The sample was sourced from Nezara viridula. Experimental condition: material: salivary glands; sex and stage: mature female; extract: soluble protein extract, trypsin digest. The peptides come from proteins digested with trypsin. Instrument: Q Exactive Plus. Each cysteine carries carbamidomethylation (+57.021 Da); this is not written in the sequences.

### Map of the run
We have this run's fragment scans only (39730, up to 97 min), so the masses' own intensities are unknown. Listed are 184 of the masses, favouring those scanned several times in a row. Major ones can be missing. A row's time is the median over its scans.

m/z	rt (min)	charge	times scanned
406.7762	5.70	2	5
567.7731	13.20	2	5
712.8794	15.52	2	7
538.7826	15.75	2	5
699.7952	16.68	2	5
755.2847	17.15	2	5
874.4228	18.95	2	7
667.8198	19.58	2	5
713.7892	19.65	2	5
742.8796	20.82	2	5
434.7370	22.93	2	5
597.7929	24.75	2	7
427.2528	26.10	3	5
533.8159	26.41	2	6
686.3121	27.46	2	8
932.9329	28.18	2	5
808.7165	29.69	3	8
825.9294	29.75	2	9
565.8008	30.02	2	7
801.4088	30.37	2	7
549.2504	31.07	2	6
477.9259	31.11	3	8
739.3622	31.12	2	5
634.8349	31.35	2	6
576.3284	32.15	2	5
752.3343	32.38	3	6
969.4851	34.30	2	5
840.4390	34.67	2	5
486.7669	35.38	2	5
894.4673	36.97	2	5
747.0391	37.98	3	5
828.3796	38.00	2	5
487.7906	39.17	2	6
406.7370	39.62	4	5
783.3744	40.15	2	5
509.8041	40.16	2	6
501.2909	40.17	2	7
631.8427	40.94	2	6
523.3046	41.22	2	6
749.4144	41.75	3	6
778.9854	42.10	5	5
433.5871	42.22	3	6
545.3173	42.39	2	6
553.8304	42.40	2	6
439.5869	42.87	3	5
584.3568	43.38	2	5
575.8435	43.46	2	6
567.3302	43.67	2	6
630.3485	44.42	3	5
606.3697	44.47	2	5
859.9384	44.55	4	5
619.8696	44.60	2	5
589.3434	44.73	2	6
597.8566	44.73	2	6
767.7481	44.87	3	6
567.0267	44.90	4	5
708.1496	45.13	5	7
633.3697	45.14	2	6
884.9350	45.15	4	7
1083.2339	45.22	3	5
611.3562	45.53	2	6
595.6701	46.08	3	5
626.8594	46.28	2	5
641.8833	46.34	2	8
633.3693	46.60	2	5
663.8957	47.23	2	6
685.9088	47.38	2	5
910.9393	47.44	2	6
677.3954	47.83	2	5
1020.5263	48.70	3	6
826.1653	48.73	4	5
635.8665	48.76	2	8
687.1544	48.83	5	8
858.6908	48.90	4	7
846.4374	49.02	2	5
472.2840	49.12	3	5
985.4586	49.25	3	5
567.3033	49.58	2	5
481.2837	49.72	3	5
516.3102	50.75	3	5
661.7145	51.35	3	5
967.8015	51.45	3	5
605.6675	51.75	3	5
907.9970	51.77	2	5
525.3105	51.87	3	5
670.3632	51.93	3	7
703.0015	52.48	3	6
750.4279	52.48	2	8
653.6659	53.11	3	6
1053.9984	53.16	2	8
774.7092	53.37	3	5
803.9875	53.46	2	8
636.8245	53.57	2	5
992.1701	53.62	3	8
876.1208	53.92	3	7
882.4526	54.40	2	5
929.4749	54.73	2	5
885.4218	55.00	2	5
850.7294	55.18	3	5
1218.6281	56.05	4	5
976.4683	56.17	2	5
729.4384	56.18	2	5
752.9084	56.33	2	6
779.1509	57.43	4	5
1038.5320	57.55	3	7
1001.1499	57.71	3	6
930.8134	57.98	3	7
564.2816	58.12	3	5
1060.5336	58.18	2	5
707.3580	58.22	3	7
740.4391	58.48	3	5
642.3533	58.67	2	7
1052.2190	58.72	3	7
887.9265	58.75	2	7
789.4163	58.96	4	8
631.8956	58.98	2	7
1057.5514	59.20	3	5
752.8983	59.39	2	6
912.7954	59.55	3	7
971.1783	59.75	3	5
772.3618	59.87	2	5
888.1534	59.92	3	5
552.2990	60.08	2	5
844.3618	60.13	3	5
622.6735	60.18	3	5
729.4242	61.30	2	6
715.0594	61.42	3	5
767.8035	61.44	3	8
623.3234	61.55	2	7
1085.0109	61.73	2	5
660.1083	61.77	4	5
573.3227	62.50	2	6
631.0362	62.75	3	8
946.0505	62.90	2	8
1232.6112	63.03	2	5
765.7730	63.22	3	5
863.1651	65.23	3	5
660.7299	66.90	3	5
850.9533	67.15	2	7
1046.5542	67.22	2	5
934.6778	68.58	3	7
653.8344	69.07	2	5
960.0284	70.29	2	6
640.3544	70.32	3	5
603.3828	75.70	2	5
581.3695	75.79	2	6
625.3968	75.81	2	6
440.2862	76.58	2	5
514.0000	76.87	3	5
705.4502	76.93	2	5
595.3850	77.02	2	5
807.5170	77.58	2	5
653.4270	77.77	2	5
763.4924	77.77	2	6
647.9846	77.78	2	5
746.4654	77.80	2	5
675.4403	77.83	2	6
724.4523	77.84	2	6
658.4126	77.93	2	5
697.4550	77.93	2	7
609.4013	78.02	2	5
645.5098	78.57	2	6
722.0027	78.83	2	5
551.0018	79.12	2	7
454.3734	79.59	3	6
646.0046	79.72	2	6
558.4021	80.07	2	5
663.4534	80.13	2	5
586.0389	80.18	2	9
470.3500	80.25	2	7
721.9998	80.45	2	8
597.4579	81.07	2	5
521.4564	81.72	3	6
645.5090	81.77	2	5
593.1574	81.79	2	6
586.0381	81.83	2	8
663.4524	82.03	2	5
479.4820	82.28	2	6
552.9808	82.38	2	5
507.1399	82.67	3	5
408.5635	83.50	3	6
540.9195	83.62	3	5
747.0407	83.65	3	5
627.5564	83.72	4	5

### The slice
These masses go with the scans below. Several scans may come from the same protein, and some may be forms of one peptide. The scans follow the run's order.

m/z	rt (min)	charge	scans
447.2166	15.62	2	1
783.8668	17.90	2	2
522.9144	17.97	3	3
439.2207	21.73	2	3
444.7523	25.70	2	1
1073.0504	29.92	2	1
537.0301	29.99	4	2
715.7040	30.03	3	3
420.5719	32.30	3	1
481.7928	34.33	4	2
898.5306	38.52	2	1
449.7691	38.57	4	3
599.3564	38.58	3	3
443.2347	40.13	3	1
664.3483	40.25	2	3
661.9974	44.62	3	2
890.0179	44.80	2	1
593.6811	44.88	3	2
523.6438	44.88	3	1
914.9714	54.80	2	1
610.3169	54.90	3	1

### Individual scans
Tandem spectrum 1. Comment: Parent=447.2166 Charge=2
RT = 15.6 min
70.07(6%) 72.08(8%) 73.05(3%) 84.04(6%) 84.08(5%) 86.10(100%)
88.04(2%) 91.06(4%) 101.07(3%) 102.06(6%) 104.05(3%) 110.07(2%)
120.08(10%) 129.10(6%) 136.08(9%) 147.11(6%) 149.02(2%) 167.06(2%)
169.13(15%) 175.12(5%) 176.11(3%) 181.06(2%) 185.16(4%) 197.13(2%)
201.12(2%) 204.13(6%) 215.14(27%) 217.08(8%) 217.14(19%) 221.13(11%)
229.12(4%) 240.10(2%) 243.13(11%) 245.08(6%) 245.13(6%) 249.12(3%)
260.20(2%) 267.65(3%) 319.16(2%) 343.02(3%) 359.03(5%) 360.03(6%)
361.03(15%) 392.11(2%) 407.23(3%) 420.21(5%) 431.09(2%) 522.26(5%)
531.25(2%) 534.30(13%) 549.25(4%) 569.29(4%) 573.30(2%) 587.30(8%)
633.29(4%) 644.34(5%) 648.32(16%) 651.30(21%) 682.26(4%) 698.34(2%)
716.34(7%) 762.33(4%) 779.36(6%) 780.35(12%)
Best candidate: LEEDM[+15.9949]LK [near certain]
Source protein: Protein disulfide-isomerase (NEZAVI_LOCUS9495, A0A9P0HDX3)
Assigned peaks: 147.11 y1 | 260.20 y2 | 407.23 y3 | 522.26 y4 | 651.30 y5 | 780.35 y6 | 243.13 b2 | 129.10 y1-H2O | 587.30 y5-CH4SO | 633.29 y5-H2O | 716.34 y6-CH4SO | 762.33 y6-H2O | 215.14 a2 | 217.08 internal ED-CO | 245.08 internal ED | 392.11 internal EDM[+15.9949] | 84.04 immonium E-H2O | 84.08 immonium K-NH3 | 86.10 immonium L/I | 88.04 immonium D | 102.06 immonium E | 104.05 immonium M

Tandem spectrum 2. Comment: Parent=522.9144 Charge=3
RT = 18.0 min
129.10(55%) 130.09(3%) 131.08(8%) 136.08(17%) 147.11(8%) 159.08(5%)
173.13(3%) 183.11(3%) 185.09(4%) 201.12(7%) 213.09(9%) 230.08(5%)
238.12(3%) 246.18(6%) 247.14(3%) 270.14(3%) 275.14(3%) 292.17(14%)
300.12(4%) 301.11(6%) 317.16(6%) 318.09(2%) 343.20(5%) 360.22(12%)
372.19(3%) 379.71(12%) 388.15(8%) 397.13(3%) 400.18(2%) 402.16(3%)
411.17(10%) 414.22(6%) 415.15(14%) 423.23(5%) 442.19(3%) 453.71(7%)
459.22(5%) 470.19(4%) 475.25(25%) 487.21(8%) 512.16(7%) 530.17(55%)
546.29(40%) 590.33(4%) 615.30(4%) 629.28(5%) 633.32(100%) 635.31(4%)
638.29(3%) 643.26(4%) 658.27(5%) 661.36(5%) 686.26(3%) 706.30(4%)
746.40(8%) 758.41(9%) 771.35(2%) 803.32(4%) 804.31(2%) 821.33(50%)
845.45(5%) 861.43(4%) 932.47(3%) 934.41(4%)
Best candidate: YKPDSDDLSADNVK [near certain]
Source protein: Protein disulfide-isomerase (NEZAVI_LOCUS9495, A0A9P0HDX3)
Assigned peaks: 147.11 y1 | 246.18 y2 | 360.22 y3 | 475.25 y4 | 546.29 y5 | 633.32 y6 | 317.16 y6^2 | 746.40 y7 | 861.43 y8 | 638.29 y12^2 | 292.17 b2 | 706.30 b6 | 821.33 b7 | 411.17 b7^2 | 934.41 b8 | 129.10 y1-H2O | 130.09 y1-NH3 | 343.20 y3-NH3 | 615.30 y6-H2O | 629.28 y12-H2O^2 | 275.14 b2-NH3 | 803.32 b7-H2O | 402.16 b7-H2O^2 | 131.08 internal SA-CO | 159.08 internal SA | 173.13 internal LS-CO | 183.11 internal LS-H2O | 185.09 internal PD-CO | 201.12 internal LS | 213.09 internal PD | 230.08 internal DN | 300.12 internal PDS | 301.11 internal ADN | 318.09 internal DSD | 388.15 internal SADN | 400.18 internal ADNV | 415.15 internal PDSD | 530.17 internal PDSDD | 643.26 internal PDSDDL | 136.08 immonium Y

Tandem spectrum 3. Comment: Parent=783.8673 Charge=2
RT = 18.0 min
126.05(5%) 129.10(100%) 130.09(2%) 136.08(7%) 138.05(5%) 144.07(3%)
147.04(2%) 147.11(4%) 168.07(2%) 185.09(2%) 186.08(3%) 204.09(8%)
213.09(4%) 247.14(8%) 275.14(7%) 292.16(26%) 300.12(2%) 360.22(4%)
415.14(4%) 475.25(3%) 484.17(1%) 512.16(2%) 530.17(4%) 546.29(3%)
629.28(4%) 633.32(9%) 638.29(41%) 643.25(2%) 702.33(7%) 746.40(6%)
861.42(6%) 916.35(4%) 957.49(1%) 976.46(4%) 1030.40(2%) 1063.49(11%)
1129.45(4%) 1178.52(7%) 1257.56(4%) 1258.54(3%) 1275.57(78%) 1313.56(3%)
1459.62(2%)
The same neutral mass as scan 2, in a different charge state and at about the same time. Recurring here: scan 2's y1, y3, y4, y5, y6, y7, y8 and y12^2.
Best candidate: YKPDSDDLSADNVK [near certain]
Source protein: Protein disulfide-isomerase (NEZAVI_LOCUS9495, A0A9P0HDX3)
Assigned peaks: 147.11 y1 | 360.22 y3 | 475.25 y4 | 546.29 y5 | 633.32 y6 | 746.40 y7 | 861.42 y8 | 976.46 y9 | 1063.49 y10 | 1178.52 y11 | 1275.57 y12 | 638.29 y12^2 | 702.33 y13^2 | 292.16 b2 | 129.10 y1-H2O | 130.09 y1-NH3 | 1257.56 y12-H2O | 1258.54 y12-NH3 | 629.28 y12-H2O^2 | 275.14 b2-NH3 | 185.09 internal PD-CO | 213.09 internal PD | 300.12 internal PDS | 415.14 internal PDSD | 530.17 internal PDSDD | 643.25 internal PDSDDL | 136.08 immonium Y

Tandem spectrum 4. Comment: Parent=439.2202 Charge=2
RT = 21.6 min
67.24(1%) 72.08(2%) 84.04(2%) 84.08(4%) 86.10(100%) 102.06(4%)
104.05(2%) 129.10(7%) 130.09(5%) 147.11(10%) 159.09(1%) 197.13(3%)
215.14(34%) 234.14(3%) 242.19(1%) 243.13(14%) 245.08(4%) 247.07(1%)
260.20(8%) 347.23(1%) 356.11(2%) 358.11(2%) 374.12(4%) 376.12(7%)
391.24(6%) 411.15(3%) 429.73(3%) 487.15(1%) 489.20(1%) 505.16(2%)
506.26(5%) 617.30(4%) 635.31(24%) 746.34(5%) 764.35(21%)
Relative to scan 1, this peptide measures about 15.99 Da lighter. The peaks in common include scan 1's b2, y1 and y2. Shifted by that mass: that scan's y3 to 391.24, y4 to 506.26, y5 to 635.31, y6 to 764.35.
Best candidate: LEEDMLK [near certain]
Source protein: Protein disulfide-isomerase (NEZAVI_LOCUS9495, A0A9P0HDX3)
Assigned peaks: 147.11 y1 | 260.20 y2 | 391.24 y3 | 506.26 y4 | 635.31 y5 | 764.35 y6 | 243.13 b2 | 129.10 y1-H2O | 130.09 y1-NH3 | 242.19 y2-H2O | 617.30 y5-H2O | 746.34 y6-H2O | 215.14 a2 | 245.08 internal ED | 247.07 internal DM | 356.11 internal EED-H2O | 358.11 internal EDM-H2O | 374.12 internal EED | 376.12 internal EDM | 489.20 internal EDML | 505.16 internal EEDM | 84.04 immonium E-H2O | 84.08 immonium K-NH3 | 86.10 immonium L/I | 102.06 immonium E | 104.05 immonium M

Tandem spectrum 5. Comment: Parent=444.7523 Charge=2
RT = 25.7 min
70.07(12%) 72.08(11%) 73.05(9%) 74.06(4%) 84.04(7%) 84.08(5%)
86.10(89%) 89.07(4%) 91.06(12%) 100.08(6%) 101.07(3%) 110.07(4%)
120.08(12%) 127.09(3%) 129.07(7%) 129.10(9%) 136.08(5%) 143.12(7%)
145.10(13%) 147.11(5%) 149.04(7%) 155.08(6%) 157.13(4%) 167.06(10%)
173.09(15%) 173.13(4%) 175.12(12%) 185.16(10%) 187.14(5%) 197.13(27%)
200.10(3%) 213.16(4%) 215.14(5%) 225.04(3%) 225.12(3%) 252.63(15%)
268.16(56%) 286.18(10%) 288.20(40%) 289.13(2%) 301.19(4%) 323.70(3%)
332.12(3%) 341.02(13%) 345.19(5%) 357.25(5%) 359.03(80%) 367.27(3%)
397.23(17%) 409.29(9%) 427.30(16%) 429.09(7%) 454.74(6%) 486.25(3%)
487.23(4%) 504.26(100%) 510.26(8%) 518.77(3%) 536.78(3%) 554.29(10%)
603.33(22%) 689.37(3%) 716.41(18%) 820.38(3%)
Best candidate: ATLVPTMR [very likely]
Source protein: Protein disulfide-isomerase (NEZAVI_LOCUS9495, A0A9P0HDX3)
Assigned peaks: 175.12 y1 | 504.26 y4 | 252.63 y4^2 | 603.33 y5 | 716.41 y6 | 173.09 b2 | 286.18 b3 | 289.13 y2-NH3 | 486.25 y4-H2O | 487.23 y4-NH3 | 155.08 b2-H2O | 268.16 b3-H2O | 145.10 a2 | 185.16 internal LV-CO | 187.14 internal TL-CO | 197.13 internal VP | 213.16 internal LV | 215.14 internal TL | 70.07 immonium P | 72.08 immonium V | 74.06 immonium T | 86.10 immonium L/I

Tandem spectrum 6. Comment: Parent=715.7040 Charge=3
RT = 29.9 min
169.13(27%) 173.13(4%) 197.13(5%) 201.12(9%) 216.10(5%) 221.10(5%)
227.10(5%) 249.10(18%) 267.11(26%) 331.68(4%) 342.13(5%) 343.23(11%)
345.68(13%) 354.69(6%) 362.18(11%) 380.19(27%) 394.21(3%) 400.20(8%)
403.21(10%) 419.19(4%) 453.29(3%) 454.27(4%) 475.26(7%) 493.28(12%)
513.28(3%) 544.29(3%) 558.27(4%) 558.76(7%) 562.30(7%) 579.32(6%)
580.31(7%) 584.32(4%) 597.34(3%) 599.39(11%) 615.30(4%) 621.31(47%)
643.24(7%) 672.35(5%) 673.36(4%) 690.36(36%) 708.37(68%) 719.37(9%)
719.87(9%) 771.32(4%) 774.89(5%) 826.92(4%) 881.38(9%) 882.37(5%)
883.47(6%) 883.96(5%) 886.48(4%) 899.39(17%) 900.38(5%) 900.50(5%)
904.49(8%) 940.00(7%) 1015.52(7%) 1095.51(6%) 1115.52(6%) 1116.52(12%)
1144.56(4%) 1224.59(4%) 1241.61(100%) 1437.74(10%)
Best candidate: EHLLSQPVPEDWDKQPVK [near certain]
Source protein: Protein disulfide-isomerase (NEZAVI_LOCUS9495, A0A9P0HDX3)
Assigned peaks: 343.23 y3 | 599.39 y5 | 1015.52 y8 | 1144.56 y9 | 1241.61 y10 | 621.31 y10^2 | 1437.74 y12 | 719.37 y12^2 | 826.92 y14^2 | 940.00 y16^2 | 267.11 b2 | 380.19 b3 | 493.28 b4 | 580.31 b5 | 708.37 b6 | 354.69 b6^2 | 403.21 b7^2 | 904.49 b8 | 454.27 y4-NH3 | 1224.59 y10-NH3 | 774.89 y13-NH3^2 | 249.10 b2-H2O | 362.18 b3-H2O | 475.26 b4-H2O | 562.30 b5-H2O | 690.36 b6-H2O | 345.68 b6-H2O^2 | 394.21 b7-H2O^2 | 886.48 b8-H2O | 169.13 internal PV-CO | 173.13 internal LS-CO | 197.13 internal PV | 201.12 internal LS | 216.10 internal SQ | 227.10 internal PE | 342.13 internal PED | 558.27 internal WDKQ | 643.24 internal PEDWD | 771.32 internal PEDWDK | 719.87 y12^2 13C

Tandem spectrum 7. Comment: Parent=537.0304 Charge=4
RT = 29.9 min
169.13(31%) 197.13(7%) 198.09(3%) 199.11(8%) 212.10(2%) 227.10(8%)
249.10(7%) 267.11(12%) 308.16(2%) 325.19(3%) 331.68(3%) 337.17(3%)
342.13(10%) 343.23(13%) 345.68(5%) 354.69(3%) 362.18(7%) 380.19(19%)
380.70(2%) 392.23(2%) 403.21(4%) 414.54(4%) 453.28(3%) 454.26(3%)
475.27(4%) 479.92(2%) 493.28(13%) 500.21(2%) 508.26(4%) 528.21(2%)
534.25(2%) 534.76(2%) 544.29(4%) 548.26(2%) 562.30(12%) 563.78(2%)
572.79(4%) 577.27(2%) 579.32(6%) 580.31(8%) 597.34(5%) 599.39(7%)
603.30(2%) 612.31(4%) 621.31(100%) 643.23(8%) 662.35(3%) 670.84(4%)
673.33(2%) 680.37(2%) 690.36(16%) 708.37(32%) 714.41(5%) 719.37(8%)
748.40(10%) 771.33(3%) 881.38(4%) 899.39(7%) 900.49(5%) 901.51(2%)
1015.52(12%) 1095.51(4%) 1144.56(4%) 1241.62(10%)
The same neutral mass as scan 6, in a different charge state and at about the same time. The peaks in common include that scan's b7^2, y3, y5, y8, y9, y10, y10^2 and y12^2.
Best candidate: EHLLSQPVPEDWDKQPVK [near certain]
Source protein: Protein disulfide-isomerase (NEZAVI_LOCUS9495, A0A9P0HDX3)
Assigned peaks: 343.23 y3 | 599.39 y5 | 714.41 y6 | 900.49 y7 | 1015.52 y8 | 508.26 y8^2 | 1144.56 y9 | 572.79 y9^2 | 1241.62 y10 | 621.31 y10^2 | 414.54 y10^3 | 670.84 y11^2 | 719.37 y12^2 | 479.92 y12^3 | 267.11 b2 | 380.19 b3 | 493.28 b4 | 580.31 b5 | 708.37 b6 | 354.69 b6^2 | 403.21 b7^2 | 453.28 y4-H2O | 454.26 y4-NH3 | 563.78 y9-H2O^2 | 612.31 y10-H2O^2 | 249.10 b2-H2O | 362.18 b3-H2O | 475.27 b4-H2O | 562.30 b5-H2O | 690.36 b6-H2O | 345.68 b6-H2O^2 | 680.37 a6 | 169.13 internal PV-CO | 197.13 internal PV | 199.11 internal PE-CO | 227.10 internal PE | 325.19 internal QPV | 342.13 internal PED | 528.21 internal PEDW | 643.23 internal PEDWD | 771.33 internal PEDWDK

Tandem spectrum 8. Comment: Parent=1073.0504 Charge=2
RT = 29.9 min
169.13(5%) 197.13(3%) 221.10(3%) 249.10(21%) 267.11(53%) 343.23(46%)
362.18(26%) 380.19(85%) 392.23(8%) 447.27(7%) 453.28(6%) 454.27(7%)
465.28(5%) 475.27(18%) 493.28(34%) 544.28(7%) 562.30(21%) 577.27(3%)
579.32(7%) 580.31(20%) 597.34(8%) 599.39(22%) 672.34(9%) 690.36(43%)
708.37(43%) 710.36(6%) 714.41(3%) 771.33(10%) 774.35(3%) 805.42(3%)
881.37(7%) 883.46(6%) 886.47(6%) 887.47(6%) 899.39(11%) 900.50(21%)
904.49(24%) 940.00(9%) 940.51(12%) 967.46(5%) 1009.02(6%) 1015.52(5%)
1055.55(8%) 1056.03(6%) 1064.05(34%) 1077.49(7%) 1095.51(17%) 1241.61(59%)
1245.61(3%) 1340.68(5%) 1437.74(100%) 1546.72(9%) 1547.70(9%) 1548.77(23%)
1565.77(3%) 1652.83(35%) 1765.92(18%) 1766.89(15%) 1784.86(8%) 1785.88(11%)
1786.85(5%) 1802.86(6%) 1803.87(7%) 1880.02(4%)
The same neutral mass as scan 6, at another charge and at about the same time. Shared peaks include that scan's b6, b8, y3, y5, y8, y10, y12 and y16^2.
Best candidate: EHLLSQPVPEDWDKQPVK [near certain]
Source protein: Protein disulfide-isomerase (NEZAVI_LOCUS9495, A0A9P0HDX3)
Assigned peaks: 343.23 y3 | 599.39 y5 | 714.41 y6 | 900.50 y7 | 1015.52 y8 | 1241.61 y10 | 1340.68 y11 | 1437.74 y12 | 1652.83 y14 | 1765.92 y15 | 883.46 y15^2 | 940.00 y16^2 | 267.11 b2 | 380.19 b3 | 493.28 b4 | 580.31 b5 | 708.37 b6 | 805.42 b7 | 904.49 b8 | 1245.61 b11 | 1546.72 b13 | 1802.86 b15 | 453.28 y4-H2O | 454.27 y4-NH3 | 1548.77 y13-NH3 | 249.10 b2-H2O | 362.18 b3-H2O | 475.27 b4-H2O | 562.30 b5-H2O | 690.36 b6-H2O | 886.47 b8-H2O | 1784.86 b15-H2O | 465.28 a4 | 1064.05 prec-H2O^2 | 169.13 internal PV-CO | 197.13 internal PV | 771.33 internal PEDWDK | 887.47 b8-H2O 13C | 940.51 y16^2 13C | 1803.87 b15 13C

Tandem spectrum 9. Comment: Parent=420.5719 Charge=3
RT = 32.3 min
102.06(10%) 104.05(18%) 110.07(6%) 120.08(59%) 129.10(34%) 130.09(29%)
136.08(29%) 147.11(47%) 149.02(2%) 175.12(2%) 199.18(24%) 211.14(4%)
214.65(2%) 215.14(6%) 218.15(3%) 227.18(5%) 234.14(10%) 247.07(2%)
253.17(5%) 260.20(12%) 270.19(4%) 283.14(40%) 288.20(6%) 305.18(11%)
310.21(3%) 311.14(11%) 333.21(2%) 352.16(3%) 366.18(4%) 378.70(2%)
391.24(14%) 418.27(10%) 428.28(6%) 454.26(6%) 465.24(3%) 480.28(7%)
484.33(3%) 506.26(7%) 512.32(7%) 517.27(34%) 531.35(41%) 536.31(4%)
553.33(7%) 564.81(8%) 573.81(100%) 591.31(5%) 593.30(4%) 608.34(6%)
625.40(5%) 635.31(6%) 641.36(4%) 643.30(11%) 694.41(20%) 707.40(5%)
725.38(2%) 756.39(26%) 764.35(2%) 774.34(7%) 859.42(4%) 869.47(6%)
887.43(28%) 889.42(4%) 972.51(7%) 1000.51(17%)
Against scan 4, the neutral mass is about 382.27 Da heavier. Recurring here: scan 4's y1, y2, y3, y4, y5 and y6. Moved by the same mass: scan 4's b2 to 625.40 (b5 here).
Best candidate: IIRLEEDMLK [near certain]
Source protein: Protein disulfide-isomerase (NEZAVI_LOCUS9495, A0A9P0HDX3)
Assigned peaks: 147.11 y1 | 260.20 y2 | 391.24 y3 | 506.26 y4 | 635.31 y5 | 764.35 y6 | 517.27 y8^2 | 573.81 y9^2 | 227.18 b2 | 625.40 b5 | 869.47 b7 | 1000.51 b8 | 129.10 y1-H2O | 130.09 y1-NH3 | 859.42 y7-H2O | 564.81 y9-H2O^2 | 199.18 a2 | 972.51 a8 | 247.07 internal DM | 270.19 internal IR | 512.32 internal IRLE | 102.06 immonium E | 104.05 immonium M
Further peaks fit a co-eluting peptide: DKPLVVQFSVK/3 at m/z 420.58, with 333.21 y3 | 454.26 b4 | 480.28 y4 | 553.33 b5 | 608.34 y5 | 707.40 y6

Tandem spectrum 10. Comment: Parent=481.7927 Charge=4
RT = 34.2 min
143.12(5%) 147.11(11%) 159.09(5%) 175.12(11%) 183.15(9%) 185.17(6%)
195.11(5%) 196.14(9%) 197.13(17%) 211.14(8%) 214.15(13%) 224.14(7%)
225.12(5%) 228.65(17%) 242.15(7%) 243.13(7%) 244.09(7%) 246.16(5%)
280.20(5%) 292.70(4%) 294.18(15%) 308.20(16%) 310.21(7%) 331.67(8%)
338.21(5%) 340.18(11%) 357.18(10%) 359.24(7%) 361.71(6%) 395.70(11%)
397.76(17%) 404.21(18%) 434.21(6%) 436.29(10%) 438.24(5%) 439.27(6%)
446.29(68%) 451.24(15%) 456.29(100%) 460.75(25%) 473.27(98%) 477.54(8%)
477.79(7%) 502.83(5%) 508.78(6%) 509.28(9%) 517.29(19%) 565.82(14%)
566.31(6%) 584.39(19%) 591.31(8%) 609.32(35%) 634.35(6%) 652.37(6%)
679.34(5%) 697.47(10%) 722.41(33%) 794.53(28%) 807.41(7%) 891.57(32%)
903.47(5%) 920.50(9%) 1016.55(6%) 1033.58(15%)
Best candidate: KQGHLDQLLPPLKPLAR [near certain]
Source protein: Protein disulfide-isomerase (NEZAVI_LOCUS9495, A0A9P0HDX3)
Assigned peaks: 175.12 y1 | 246.16 y2 | 359.24 y3 | 456.29 y4 | 228.65 y4^2 | 584.39 y5 | 292.70 y5^2 | 697.47 y6 | 794.53 y7 | 397.76 y7^2 | 891.57 y8 | 446.29 y8^2 | 502.83 y9^2 | 451.24 b4 | 340.18 b6^2 | 807.41 b7 | 404.21 b7^2 | 920.50 b8 | 460.75 b8^2 | 1033.58 b9 | 517.29 b9^2 | 565.82 b10^2 | 439.27 y4-NH3 | 434.21 b4-NH3 | 331.67 b6-NH3^2 | 395.70 b7-NH3^2 | 903.47 b8-NH3 | 1016.55 b9-NH3 | 508.78 b9-NH3^2 | 477.54 prec-NH3^4 | 183.15 internal LP-CO | 195.11 internal PP | 211.14 internal LP | 214.15 internal QL-CO | 242.15 internal QL | 244.09 internal DQ | 308.20 internal LPP | 357.18 internal LDQ | 436.29 internal PPLK | 477.79 prec-NH3^4 13C

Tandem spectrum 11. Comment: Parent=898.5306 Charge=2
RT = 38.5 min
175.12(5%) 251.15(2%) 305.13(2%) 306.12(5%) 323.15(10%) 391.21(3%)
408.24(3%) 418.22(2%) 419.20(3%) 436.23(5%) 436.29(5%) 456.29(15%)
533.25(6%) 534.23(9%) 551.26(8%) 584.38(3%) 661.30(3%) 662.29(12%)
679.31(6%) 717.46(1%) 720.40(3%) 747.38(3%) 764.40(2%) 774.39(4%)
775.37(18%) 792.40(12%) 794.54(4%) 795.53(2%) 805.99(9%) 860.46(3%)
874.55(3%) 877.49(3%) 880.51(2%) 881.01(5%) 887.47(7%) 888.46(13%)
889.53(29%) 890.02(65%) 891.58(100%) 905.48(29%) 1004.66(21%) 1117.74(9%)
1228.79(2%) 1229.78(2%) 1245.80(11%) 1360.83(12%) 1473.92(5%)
Compared with scan 10, the neutral mass is about 128.10 Da lighter. Recurring here: scan 10's y1, y4, y5 and y8. Moved by the same mass: that scan's b4 to 323.15 (b3 here), b7 to 679.31 (b6 here), b8 to 792.40 (b7 here), b9 to 905.48 (b8 here).
Best candidate: QGHLDQLLPPLKPLAR [near certain]
Source protein: Protein disulfide-isomerase (NEZAVI_LOCUS9495, A0A9P0HDX3)
Assigned peaks: 175.12 y1 | 456.29 y4 | 584.38 y5 | 891.58 y8 | 1004.66 y9 | 1117.74 y10 | 1245.80 y11 | 1360.83 y12 | 1473.92 y13 | 805.99 y14^2 | 323.15 b3 | 436.23 b4 | 551.26 b5 | 679.31 b6 | 792.40 b7 | 905.48 b8 | 874.55 y8-NH3 | 305.13 b3-H2O | 306.12 b3-NH3 | 418.22 b4-H2O | 419.20 b4-NH3 | 533.25 b5-H2O | 534.23 b5-NH3 | 661.30 b6-H2O | 662.29 b6-NH3 | 774.39 b7-H2O | 775.37 b7-NH3 | 887.47 b8-H2O | 888.46 b8-NH3 | 408.24 a4 | 764.40 a7 | 877.49 a8 | 889.53 prec-H2O^2 | 890.02 prec-NH3^2 | 251.15 internal HL | 436.29 internal PPLK

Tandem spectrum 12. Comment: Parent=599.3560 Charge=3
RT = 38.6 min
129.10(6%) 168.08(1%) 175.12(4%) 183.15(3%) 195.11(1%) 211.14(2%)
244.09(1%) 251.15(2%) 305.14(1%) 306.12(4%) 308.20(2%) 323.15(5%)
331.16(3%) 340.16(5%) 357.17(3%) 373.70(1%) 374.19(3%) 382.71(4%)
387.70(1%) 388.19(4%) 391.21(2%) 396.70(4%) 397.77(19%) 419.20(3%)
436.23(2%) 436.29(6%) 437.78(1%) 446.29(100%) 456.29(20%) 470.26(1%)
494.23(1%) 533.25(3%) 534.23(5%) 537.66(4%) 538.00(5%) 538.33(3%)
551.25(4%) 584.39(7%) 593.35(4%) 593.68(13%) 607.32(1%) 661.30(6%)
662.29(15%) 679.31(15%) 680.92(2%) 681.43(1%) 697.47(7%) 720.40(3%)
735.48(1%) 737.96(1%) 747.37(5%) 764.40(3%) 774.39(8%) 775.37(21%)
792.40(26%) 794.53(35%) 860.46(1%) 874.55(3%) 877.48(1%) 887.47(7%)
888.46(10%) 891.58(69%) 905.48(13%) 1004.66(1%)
The same neutral mass as scan 11, in a different charge state and at about the same time. The peaks in common include that scan's b6, b7, b8, y1, y4, y5, y8 and y9.
Best candidate: QGHLDQLLPPLKPLAR [near certain]
Source protein: Protein disulfide-isomerase (NEZAVI_LOCUS9495, A0A9P0HDX3)
Assigned peaks: 175.12 y1 | 456.29 y4 | 584.39 y5 | 697.47 y6 | 794.53 y7 | 397.77 y7^2 | 891.58 y8 | 446.29 y8^2 | 1004.66 y9 | 680.92 y12^2 | 537.66 y14^3 | 323.15 b3 | 436.23 b4 | 551.25 b5 | 679.31 b6 | 340.16 b6^2 | 792.40 b7 | 396.70 b7^2 | 905.48 b8 | 874.55 y8-NH3 | 437.78 y8-NH3^2 | 168.08 b2-H2O | 305.14 b3-H2O | 306.12 b3-NH3 | 419.20 b4-NH3 | 533.25 b5-H2O | 534.23 b5-NH3 | 661.30 b6-H2O | 662.29 b6-NH3 | 331.16 b6-H2O^2 | 774.39 b7-H2O | 775.37 b7-NH3 | 387.70 b7-H2O^2 | 388.19 b7-NH3^2 | 887.47 b8-H2O | 888.46 b8-NH3 | 764.40 a7 | 593.35 prec-H2O^3 | 593.68 prec-NH3^3 | 183.15 internal LP-CO | 195.11 internal PP | 211.14 internal LP | 244.09 internal DQ | 251.15 internal HL | 308.20 internal LPP | 357.17 internal LDQ | 436.29 internal PPLK | 470.26 internal LDQL | 494.23 internal HLDQ | 538.00 y14^3 13C

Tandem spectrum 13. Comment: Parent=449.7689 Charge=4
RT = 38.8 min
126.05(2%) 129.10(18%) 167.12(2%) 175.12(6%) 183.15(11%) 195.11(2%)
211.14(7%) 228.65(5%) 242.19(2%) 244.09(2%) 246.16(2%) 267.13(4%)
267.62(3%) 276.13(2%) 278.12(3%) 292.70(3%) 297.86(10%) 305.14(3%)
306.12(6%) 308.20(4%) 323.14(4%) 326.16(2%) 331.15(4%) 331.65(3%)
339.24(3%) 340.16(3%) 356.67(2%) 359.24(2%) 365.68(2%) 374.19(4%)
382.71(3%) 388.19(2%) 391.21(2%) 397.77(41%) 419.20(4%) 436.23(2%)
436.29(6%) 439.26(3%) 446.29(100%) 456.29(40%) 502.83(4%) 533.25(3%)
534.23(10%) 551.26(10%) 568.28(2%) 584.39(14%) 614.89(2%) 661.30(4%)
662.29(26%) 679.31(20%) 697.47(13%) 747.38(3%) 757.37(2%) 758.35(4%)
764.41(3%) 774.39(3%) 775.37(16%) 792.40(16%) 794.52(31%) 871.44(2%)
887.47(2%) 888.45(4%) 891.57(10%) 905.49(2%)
The same neutral mass as scan 11, at another charge and at about the same time. Shared peaks include scan 11's b5, b6, b7, b8, y1, y4, y5 and y8.
Best candidate: QGHLDQLLPPLKPLAR [near certain]
Source protein: Protein disulfide-isomerase (NEZAVI_LOCUS9495, A0A9P0HDX3)
Assigned peaks: 175.12 y1 | 246.16 y2 | 359.24 y3 | 456.29 y4 | 228.65 y4^2 | 584.39 y5 | 292.70 y5^2 | 697.47 y6 | 794.52 y7 | 397.77 y7^2 | 891.57 y8 | 446.29 y8^2 | 297.86 y8^3 | 502.83 y9^2 | 323.14 b3 | 436.23 b4 | 551.26 b5 | 276.13 b5^2 | 679.31 b6 | 340.16 b6^2 | 792.40 b7 | 905.49 b8 | 439.26 y4-NH3 | 614.89 y11-NH3^2 | 305.14 b3-H2O | 306.12 b3-NH3 | 419.20 b4-NH3 | 533.25 b5-H2O | 534.23 b5-NH3 | 267.13 b5-H2O^2 | 267.62 b5-NH3^2 | 661.30 b6-H2O | 662.29 b6-NH3 | 331.15 b6-H2O^2 | 331.65 b6-NH3^2 | 774.39 b7-H2O | 775.37 b7-NH3 | 388.19 b7-NH3^2 | 887.47 b8-H2O | 888.45 b8-NH3 | 764.41 a7 | 167.12 internal PP-CO | 183.15 internal LP-CO | 195.11 internal PP | 211.14 internal LP | 242.19 internal LK | 244.09 internal DQ | 308.20 internal LPP | 339.24 internal PLK | 436.29 internal PPLK

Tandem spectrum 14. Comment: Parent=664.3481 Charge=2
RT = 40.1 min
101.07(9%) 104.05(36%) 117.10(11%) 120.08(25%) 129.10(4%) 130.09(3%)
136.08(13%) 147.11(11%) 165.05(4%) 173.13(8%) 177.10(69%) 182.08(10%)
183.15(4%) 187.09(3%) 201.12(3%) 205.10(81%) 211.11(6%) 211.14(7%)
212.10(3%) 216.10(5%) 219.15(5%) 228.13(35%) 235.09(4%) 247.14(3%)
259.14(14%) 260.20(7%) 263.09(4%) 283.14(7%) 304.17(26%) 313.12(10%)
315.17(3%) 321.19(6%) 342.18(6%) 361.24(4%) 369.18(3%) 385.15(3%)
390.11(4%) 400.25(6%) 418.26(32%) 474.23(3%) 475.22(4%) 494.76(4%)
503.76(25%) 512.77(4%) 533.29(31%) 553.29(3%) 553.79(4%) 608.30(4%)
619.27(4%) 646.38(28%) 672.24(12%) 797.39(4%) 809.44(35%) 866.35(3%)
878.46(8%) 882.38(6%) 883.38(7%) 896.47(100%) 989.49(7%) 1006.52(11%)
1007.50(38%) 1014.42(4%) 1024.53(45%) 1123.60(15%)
Best candidate: GFVQSYIDGTLK [near certain]
Source protein: Protein disulfide-isomerase (NEZAVI_LOCUS9495, A0A9P0HDX3)
Assigned peaks: 147.11 y1 | 260.20 y2 | 361.24 y3 | 418.26 y4 | 533.29 y5 | 646.38 y6 | 809.44 y7 | 896.47 y8 | 1024.53 y9 | 512.77 y9^2 | 1123.60 y10 | 205.10 b2 | 304.17 b3 | 129.10 y1-H2O | 130.09 y1-NH3 | 400.25 y4-H2O | 878.46 y8-H2O | 1006.52 y9-H2O | 1007.50 y9-NH3 | 503.76 y9-H2O^2 | 553.29 y10-H2O^2 | 553.79 y10-NH3^2 | 177.10 a2 | 216.10 internal QS | 219.15 internal FV-CO | 228.13 internal VQ | 247.14 internal FV | 315.17 internal VQS | 101.07 immonium Q | 120.08 immonium F | 136.08 immonium Y

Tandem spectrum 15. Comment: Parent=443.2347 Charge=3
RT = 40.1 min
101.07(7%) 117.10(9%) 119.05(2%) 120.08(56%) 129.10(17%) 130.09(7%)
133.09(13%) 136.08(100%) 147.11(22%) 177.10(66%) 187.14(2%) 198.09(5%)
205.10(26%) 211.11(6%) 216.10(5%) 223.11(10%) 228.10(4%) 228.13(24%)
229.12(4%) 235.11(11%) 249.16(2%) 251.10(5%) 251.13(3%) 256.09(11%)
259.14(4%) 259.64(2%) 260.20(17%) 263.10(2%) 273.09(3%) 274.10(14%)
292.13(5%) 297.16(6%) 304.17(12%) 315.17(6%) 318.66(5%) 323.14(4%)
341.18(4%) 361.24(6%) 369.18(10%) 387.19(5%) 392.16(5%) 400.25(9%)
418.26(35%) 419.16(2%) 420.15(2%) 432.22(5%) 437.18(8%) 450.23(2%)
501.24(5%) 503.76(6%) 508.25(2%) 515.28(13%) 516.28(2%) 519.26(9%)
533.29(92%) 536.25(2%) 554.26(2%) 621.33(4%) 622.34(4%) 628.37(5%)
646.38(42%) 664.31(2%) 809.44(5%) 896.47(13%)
Same neutral mass as scan 14, in a different charge state and at about the same time. Shared peaks include that scan's y1, y2, y3, y4, y5, y6, y7 and y8.
Best candidate: GFVQSYIDGTLK [near certain]
Source protein: Protein disulfide-isomerase (NEZAVI_LOCUS9495, A0A9P0HDX3)
Assigned peaks: 147.11 y1 | 260.20 y2 | 361.24 y3 | 418.26 y4 | 533.29 y5 | 646.38 y6 | 809.44 y7 | 896.47 y8 | 205.10 b2 | 304.17 b3 | 432.22 b4 | 519.26 b5 | 129.10 y1-H2O | 130.09 y1-NH3 | 400.25 y4-H2O | 515.28 y5-H2O | 628.37 y6-H2O | 503.76 y9-H2O^2 | 501.24 b5-H2O | 664.31 b6-H2O | 177.10 a2 | 198.09 internal QS-H2O | 216.10 internal QS | 223.11 internal SY-CO | 228.13 internal VQ | 229.12 internal ID | 251.10 internal SY | 256.09 internal DGT-H2O | 274.10 internal DGT | 297.16 internal VQS-H2O | 315.17 internal VQS | 387.19 internal IDGT | 101.07 immonium Q | 120.08 immonium F | 136.08 immonium Y

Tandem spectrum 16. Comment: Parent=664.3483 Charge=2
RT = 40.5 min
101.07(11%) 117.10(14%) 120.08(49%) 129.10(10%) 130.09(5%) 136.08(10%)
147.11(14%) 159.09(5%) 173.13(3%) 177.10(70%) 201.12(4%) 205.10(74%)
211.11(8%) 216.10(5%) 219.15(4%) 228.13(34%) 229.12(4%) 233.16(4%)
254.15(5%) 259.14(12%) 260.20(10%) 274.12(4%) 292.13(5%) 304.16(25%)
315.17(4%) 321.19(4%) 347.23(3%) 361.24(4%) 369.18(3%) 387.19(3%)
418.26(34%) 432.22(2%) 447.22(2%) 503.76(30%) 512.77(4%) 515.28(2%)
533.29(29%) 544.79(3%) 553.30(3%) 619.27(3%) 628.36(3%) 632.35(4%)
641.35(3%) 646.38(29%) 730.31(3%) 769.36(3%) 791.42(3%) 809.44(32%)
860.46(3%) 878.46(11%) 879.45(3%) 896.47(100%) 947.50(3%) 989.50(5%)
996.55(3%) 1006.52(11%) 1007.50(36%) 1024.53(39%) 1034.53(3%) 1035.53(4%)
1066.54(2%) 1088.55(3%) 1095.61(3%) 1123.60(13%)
Same neutral mass as scan 15, at another charge and at about the same time. The peaks in common include that scan's y1, y2, y3, y4, y5, y6, y7 and y8.
Best candidate: GFVQSYIDGTLK [near certain]
Source protein: Protein disulfide-isomerase (NEZAVI_LOCUS9495, A0A9P0HDX3)
Assigned peaks: 147.11 y1 | 260.20 y2 | 361.24 y3 | 418.26 y4 | 533.29 y5 | 646.38 y6 | 809.44 y7 | 896.47 y8 | 1024.53 y9 | 512.77 y9^2 | 1123.60 y10 | 205.10 b2 | 304.16 b3 | 129.10 y1-H2O | 130.09 y1-NH3 | 515.28 y5-H2O | 628.36 y6-H2O | 791.42 y7-H2O | 878.46 y8-H2O | 879.45 y8-NH3 | 1006.52 y9-H2O | 1007.50 y9-NH3 | 503.76 y9-H2O^2 | 553.30 y10-H2O^2 | 177.10 a2 | 201.12 internal ID-CO | 216.10 internal QS | 228.13 internal VQ | 229.12 internal ID | 315.17 internal VQS | 387.19 internal IDGT | 101.07 immonium Q | 120.08 immonium F | 136.08 immonium Y

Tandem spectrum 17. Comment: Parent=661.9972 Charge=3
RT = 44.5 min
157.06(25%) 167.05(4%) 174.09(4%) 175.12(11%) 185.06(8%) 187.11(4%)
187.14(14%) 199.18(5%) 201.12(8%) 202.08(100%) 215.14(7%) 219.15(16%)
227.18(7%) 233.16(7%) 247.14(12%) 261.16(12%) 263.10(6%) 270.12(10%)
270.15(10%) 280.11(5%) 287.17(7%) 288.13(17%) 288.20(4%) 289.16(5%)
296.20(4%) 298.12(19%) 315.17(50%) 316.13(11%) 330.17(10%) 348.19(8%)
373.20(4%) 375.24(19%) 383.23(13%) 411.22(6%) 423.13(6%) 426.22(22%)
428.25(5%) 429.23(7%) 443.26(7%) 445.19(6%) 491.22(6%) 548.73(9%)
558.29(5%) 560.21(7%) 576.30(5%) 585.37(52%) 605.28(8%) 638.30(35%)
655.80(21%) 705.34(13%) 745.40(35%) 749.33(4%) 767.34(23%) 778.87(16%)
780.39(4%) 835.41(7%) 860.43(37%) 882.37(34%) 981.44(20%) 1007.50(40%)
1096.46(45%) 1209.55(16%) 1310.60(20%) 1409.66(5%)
Best candidate: SNLLFVTIDVDEPDHNR [near certain]
Source protein: Protein disulfide-isomerase (NEZAVI_LOCUS9495, A0A9P0HDX3)
Assigned peaks: 175.12 y1 | 289.16 y2 | 426.22 y3 | 638.30 y5 | 767.34 y6 | 882.37 y7 | 981.44 y8 | 491.22 y8^2 | 1096.46 y9 | 548.73 y9^2 | 1209.55 y10 | 605.28 y10^2 | 1310.60 y11 | 655.80 y11^2 | 1409.66 y12 | 705.34 y12^2 | 778.87 y13^2 | 835.41 y14^2 | 202.08 b2 | 315.17 b3 | 428.25 b4 | 749.33 y6-H2O | 185.06 b2-NH3 | 411.22 b4-NH3 | 558.29 b5-NH3 | 174.09 a2 | 287.17 a3 | 187.14 internal TI-CO | 199.18 internal LL-CO | 201.12 internal VT | 215.14 internal TI | 219.15 internal FV-CO | 227.18 internal LL | 233.16 internal LF-CO | 247.14 internal FV | 261.16 internal LF | 348.19 internal FVT | 429.23 internal VTID

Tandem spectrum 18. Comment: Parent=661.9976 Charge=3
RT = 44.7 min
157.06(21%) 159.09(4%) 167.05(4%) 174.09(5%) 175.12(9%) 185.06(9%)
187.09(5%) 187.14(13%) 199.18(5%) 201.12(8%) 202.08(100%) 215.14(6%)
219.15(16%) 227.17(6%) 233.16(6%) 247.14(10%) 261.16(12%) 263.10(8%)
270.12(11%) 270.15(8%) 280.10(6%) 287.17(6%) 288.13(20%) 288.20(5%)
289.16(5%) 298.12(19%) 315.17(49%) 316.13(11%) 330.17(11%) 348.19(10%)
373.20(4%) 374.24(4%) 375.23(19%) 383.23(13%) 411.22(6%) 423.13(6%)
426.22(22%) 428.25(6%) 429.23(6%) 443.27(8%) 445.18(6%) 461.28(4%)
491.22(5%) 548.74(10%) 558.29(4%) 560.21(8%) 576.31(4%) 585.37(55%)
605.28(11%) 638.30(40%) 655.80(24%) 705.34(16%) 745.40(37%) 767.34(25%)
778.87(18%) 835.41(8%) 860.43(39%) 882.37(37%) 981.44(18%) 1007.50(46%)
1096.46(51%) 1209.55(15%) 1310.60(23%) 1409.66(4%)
Same precursor as scan 17 and at about the same time. The peaks in common include scan 17's y10, y10^2, y11, y11^2, y12, y12^2, y13^2 and y14^2.
Best candidate: SNLLFVTIDVDEPDHNR [near certain]
Source protein: Protein disulfide-isomerase (NEZAVI_LOCUS9495, A0A9P0HDX3)
Assigned peaks: 175.12 y1 | 289.16 y2 | 426.22 y3 | 638.30 y5 | 767.34 y6 | 882.37 y7 | 981.44 y8 | 491.22 y8^2 | 1096.46 y9 | 548.74 y9^2 | 1209.55 y10 | 605.28 y10^2 | 1310.60 y11 | 655.80 y11^2 | 1409.66 y12 | 705.34 y12^2 | 778.87 y13^2 | 835.41 y14^2 | 202.08 b2 | 315.17 b3 | 428.25 b4 | 185.06 b2-NH3 | 411.22 b4-NH3 | 558.29 b5-NH3 | 174.09 a2 | 287.17 a3 | 187.14 internal TI-CO | 199.18 internal LL-CO | 201.12 internal VT | 215.14 internal TI | 219.15 internal FV-CO | 227.17 internal LL | 233.16 internal LF-CO | 247.14 internal FV | 261.16 internal LF | 348.19 internal FVT | 374.24 internal LLF | 429.23 internal VTID | 461.28 internal LFVT

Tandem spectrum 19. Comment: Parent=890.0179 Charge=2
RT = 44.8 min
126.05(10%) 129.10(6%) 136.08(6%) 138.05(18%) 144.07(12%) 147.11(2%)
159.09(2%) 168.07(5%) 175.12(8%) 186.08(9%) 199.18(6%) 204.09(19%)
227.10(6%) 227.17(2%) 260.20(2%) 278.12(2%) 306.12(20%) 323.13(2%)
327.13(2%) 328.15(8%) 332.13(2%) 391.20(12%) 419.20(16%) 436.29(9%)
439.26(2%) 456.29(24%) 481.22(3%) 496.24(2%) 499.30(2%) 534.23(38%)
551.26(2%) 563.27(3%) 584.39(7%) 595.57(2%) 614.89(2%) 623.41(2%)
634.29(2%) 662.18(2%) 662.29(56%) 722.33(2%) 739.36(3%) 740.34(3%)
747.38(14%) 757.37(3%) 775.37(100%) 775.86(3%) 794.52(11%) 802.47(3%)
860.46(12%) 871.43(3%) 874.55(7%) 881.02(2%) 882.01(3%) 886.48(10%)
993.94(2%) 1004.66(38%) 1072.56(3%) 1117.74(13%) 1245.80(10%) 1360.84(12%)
Compared with scan 12, the neutral mass is about 17.02 Da lighter. Shared peaks include that scan's y1, y4, y5, y7 and y9. Moved by the same mass: that scan's b3 to 306.12, b4 to 419.20, b5 to 534.23, b6 to 662.29, b7 to 775.37.
Best candidate: [-17.0265]-QGHLDQLLPPLKPLAR [near certain]
Source protein: Protein disulfide-isomerase (NEZAVI_LOCUS9495, A0A9P0HDX3)
Assigned peaks: 175.12 y1 | 456.29 y4 | 584.39 y5 | 794.52 y7 | 1004.66 y9 | 1117.74 y10 | 1245.80 y11 | 623.41 y11^2 | 1360.84 y12 | 306.12 b3 | 419.20 b4 | 534.23 b5 | 662.29 b6 | 775.37 b7 | 439.26 y4-NH3 | 874.55 y8-NH3 | 614.89 y11-NH3^2 | 871.43 b8-NH3 | 278.12 a3 | 391.20 a4 | 634.29 a6 | 747.38 a7 | 199.18 internal LL-CO | 227.17 internal LL | 436.29 internal PPLK

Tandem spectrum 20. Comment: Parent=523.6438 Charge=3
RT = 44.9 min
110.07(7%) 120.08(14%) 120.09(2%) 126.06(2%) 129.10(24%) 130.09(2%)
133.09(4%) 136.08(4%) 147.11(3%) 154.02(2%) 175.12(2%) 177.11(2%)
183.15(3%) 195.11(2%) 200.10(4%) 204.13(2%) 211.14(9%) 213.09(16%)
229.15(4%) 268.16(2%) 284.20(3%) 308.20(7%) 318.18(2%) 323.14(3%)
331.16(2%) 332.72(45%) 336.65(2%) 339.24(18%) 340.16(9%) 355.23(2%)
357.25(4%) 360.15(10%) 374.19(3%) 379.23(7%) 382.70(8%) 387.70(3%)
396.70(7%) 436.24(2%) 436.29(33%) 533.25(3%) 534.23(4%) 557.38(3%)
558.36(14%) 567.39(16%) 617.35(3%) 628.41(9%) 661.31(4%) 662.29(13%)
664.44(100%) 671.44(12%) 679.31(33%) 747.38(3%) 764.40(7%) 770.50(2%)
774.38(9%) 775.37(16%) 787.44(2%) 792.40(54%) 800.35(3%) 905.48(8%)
Compared with scan 12, this peptide measures about 227.14 Da lighter. Shared peaks include scan 12's b6, b6^2, b7, b7^2 and b8. Moved by the same mass, divided by the ion's charge: scan 12's y4 to 229.15 (y2 here), y5 to 357.25 (y3 here), y7 to 567.39 (y5 here), y7^2 to 284.20 (y5^2 here), y8 to 664.44 (y6 here).
Best candidate: QGHLDQLLPPLKPL [near certain]
Source protein: Protein disulfide-isomerase (NEZAVI_LOCUS9495, A0A9P0HDX3)
Assigned peaks: 229.15 y2 | 357.25 y3 | 567.39 y5 | 284.20 y5^2 | 664.44 y6 | 332.72 y6^2 | 679.31 b6 | 340.16 b6^2 | 792.40 b7 | 396.70 b7^2 | 905.48 b8 | 211.14 y2-H2O | 339.24 y3-H2O | 533.25 b5-H2O | 534.23 b5-NH3 | 661.31 b6-H2O | 662.29 b6-NH3 | 331.16 b6-H2O^2 | 774.38 b7-H2O | 775.37 b7-NH3 | 387.70 b7-H2O^2 | 764.40 a7 | 195.11 internal PP | 308.20 internal LPP | 355.23 internal QLL | 436.29 internal PPLK | 110.07 immonium H

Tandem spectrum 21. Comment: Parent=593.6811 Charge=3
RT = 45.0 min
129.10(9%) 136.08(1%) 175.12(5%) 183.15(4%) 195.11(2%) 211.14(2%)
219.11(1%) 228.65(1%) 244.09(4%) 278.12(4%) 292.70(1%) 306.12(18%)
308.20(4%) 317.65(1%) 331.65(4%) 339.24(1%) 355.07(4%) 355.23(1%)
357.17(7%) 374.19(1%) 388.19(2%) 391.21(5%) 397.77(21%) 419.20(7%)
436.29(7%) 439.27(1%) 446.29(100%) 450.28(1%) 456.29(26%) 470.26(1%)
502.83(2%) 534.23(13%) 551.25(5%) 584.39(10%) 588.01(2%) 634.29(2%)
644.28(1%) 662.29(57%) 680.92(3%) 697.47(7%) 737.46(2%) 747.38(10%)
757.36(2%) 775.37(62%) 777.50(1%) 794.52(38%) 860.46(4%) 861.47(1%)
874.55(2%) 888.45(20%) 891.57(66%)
Same neutral mass as scan 19, at another charge and at about the same time. Recurring here: scan 19's b4, b5, b6, b7, y1, y4, y5 and y7.
Best candidate: [-17.0265]-QGHLDQLLPPLKPLAR [near certain]
Source protein: Protein disulfide-isomerase (NEZAVI_LOCUS9495, A0A9P0HDX3)
Assigned peaks: 175.12 y1 | 456.29 y4 | 228.65 y4^2 | 584.39 y5 | 292.70 y5^2 | 697.47 y6 | 794.52 y7 | 397.77 y7^2 | 891.57 y8 | 446.29 y8^2 | 502.83 y9^2 | 680.92 y12^2 | 737.46 y13^2 | 306.12 b3 | 419.20 b4 | 534.23 b5 | 662.29 b6 | 331.65 b6^2 | 775.37 b7 | 388.19 b7^2 | 888.45 b8 | 439.27 y4-NH3 | 777.50 y7-NH3 | 874.55 y8-NH3 | 644.28 b6-H2O | 757.36 b7-H2O | 278.12 a3 | 391.21 a4 | 634.29 a6 | 747.38 a7 | 860.46 a8 | 588.01 prec-NH3^3 | 183.15 internal LP-CO | 195.11 internal PP | 211.14 internal LP | 244.09 internal DQ | 308.20 internal LPP | 339.24 internal PLK | 357.17 internal LDQ | 436.29 internal PPLK | 470.26 internal LDQL

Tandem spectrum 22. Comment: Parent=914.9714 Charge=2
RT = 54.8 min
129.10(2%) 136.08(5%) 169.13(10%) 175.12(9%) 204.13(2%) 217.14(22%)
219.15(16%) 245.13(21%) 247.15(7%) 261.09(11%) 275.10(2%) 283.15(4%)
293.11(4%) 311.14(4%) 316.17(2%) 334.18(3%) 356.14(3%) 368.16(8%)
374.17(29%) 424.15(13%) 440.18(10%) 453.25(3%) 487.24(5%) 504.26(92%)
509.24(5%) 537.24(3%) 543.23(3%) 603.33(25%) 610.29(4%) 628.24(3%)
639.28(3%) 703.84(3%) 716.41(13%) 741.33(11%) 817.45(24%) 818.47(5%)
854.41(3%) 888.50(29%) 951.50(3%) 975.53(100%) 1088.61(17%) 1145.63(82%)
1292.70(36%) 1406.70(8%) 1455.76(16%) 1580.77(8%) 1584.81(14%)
Compared with scan 5, the neutral mass is about 940.44 Da heavier. The peaks in common include scan 5's y1, y4, y5 and y6.
Best candidate: IMEYFGISATLVPTMR [near certain]
Source protein: Protein disulfide-isomerase (NEZAVI_LOCUS9495, A0A9P0HDX3)
Assigned peaks: 175.12 y1 | 504.26 y4 | 603.33 y5 | 716.41 y6 | 817.45 y7 | 888.50 y8 | 975.53 y9 | 1088.61 y10 | 1145.63 y11 | 1292.70 y12 | 1455.76 y13 | 1584.81 y14 | 245.13 b2 | 374.17 b3 | 537.24 b4 | 741.33 b6 | 854.41 b7 | 487.24 y4-NH3 | 217.14 a2 | 509.24 a4 | 261.09 internal ME | 275.10 internal EY-H2O | 283.15 internal YF-CO | 293.11 internal EY | 311.14 internal YF | 368.16 internal YFG | 424.15 internal MEY | 440.18 internal EYF | 136.08 immonium Y

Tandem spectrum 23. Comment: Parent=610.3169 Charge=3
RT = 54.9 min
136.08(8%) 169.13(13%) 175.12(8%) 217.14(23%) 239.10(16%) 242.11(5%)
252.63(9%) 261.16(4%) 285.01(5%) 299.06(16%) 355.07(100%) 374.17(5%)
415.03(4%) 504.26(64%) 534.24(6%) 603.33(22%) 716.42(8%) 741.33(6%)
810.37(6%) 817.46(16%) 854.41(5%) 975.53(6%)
Same neutral mass as scan 22, in a different charge state and at about the same time. Shared peaks include that scan's b3, b6, b7, y1, y4, y5, y7 and y9.
Best candidate: IMEYFGISATLVPTMR [near certain]
Source protein: Protein disulfide-isomerase (NEZAVI_LOCUS9495, A0A9P0HDX3)
Assigned peaks: 175.12 y1 | 504.26 y4 | 252.63 y4^2 | 603.33 y5 | 817.46 y7 | 975.53 y9 | 374.17 b3 | 741.33 b6 | 854.41 b7 | 217.14 a2 | 136.08 immonium Y

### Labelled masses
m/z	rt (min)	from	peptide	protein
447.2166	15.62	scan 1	LEEDM[+15.9949]LK	Protein disulfide-isomerase (A0A9P0HDX3)
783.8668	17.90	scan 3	YKPDSDDLSADNVK	Protein disulfide-isomerase (A0A9P0HDX3)
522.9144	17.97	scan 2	YKPDSDDLSADNVK	Protein disulfide-isomerase (A0A9P0HDX3)
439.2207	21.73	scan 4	LEEDMLK	Protein disulfide-isomerase (A0A9P0HDX3)
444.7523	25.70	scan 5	ATLVPTMR	Protein disulfide-isomerase (A0A9P0HDX3)
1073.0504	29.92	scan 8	EHLLSQPVPEDWDKQPVK	Protein disulfide-isomerase (A0A9P0HDX3)
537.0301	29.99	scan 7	EHLLSQPVPEDWDKQPVK	Protein disulfide-isomerase (A0A9P0HDX3)
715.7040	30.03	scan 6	EHLLSQPVPEDWDKQPVK	Protein disulfide-isomerase (A0A9P0HDX3)
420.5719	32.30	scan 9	IIRLEEDMLK	Protein disulfide-isomerase (A0A9P0HDX3)
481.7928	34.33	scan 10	KQGHLDQLLPPLKPLAR	Protein disulfide-isomerase (A0A9P0HDX3)
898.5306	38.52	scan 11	QGHLDQLLPPLKPLAR	Protein disulfide-isomerase (A0A9P0HDX3)
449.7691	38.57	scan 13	QGHLDQLLPPLKPLAR	Protein disulfide-isomerase (A0A9P0HDX3)
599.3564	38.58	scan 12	QGHLDQLLPPLKPLAR	Protein disulfide-isomerase (A0A9P0HDX3)
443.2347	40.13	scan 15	GFVQSYIDGTLK	Protein disulfide-isomerase (A0A9P0HDX3)
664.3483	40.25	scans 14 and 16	GFVQSYIDGTLK	Protein disulfide-isomerase (A0A9P0HDX3)
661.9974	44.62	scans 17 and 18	SNLLFVTIDVDEPDHNR	Protein disulfide-isomerase (A0A9P0HDX3)
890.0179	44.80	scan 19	[-17.0265]-QGHLDQLLPPLKPLAR	Protein disulfide-isomerase (A0A9P0HDX3)
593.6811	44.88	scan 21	[-17.0265]-QGHLDQLLPPLKPLAR	Protein disulfide-isomerase (A0A9P0HDX3)
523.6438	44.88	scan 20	QGHLDQLLPPLKPL	Protein disulfide-isomerase (A0A9P0HDX3)
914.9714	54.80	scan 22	IMEYFGISATLVPTMR	Protein disulfide-isomerase (A0A9P0HDX3)
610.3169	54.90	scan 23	IMEYFGISATLVPTMR	Protein disulfide-isomerase (A0A9P0HDX3)

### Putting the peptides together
- Scans 1, 2, 3, 4, 5, 6, 7, 8, 9, 10, 11, 12, 13, 14, 15, 16, 17, 18, 19, 20, 21, 22 and 23: 11 peptides of Protein disulfide-isomerase (NEZAVI_LOCUS9495, A0A9P0HDX3). These scans cover residues 265-281 and 285-371 of its 505 residues.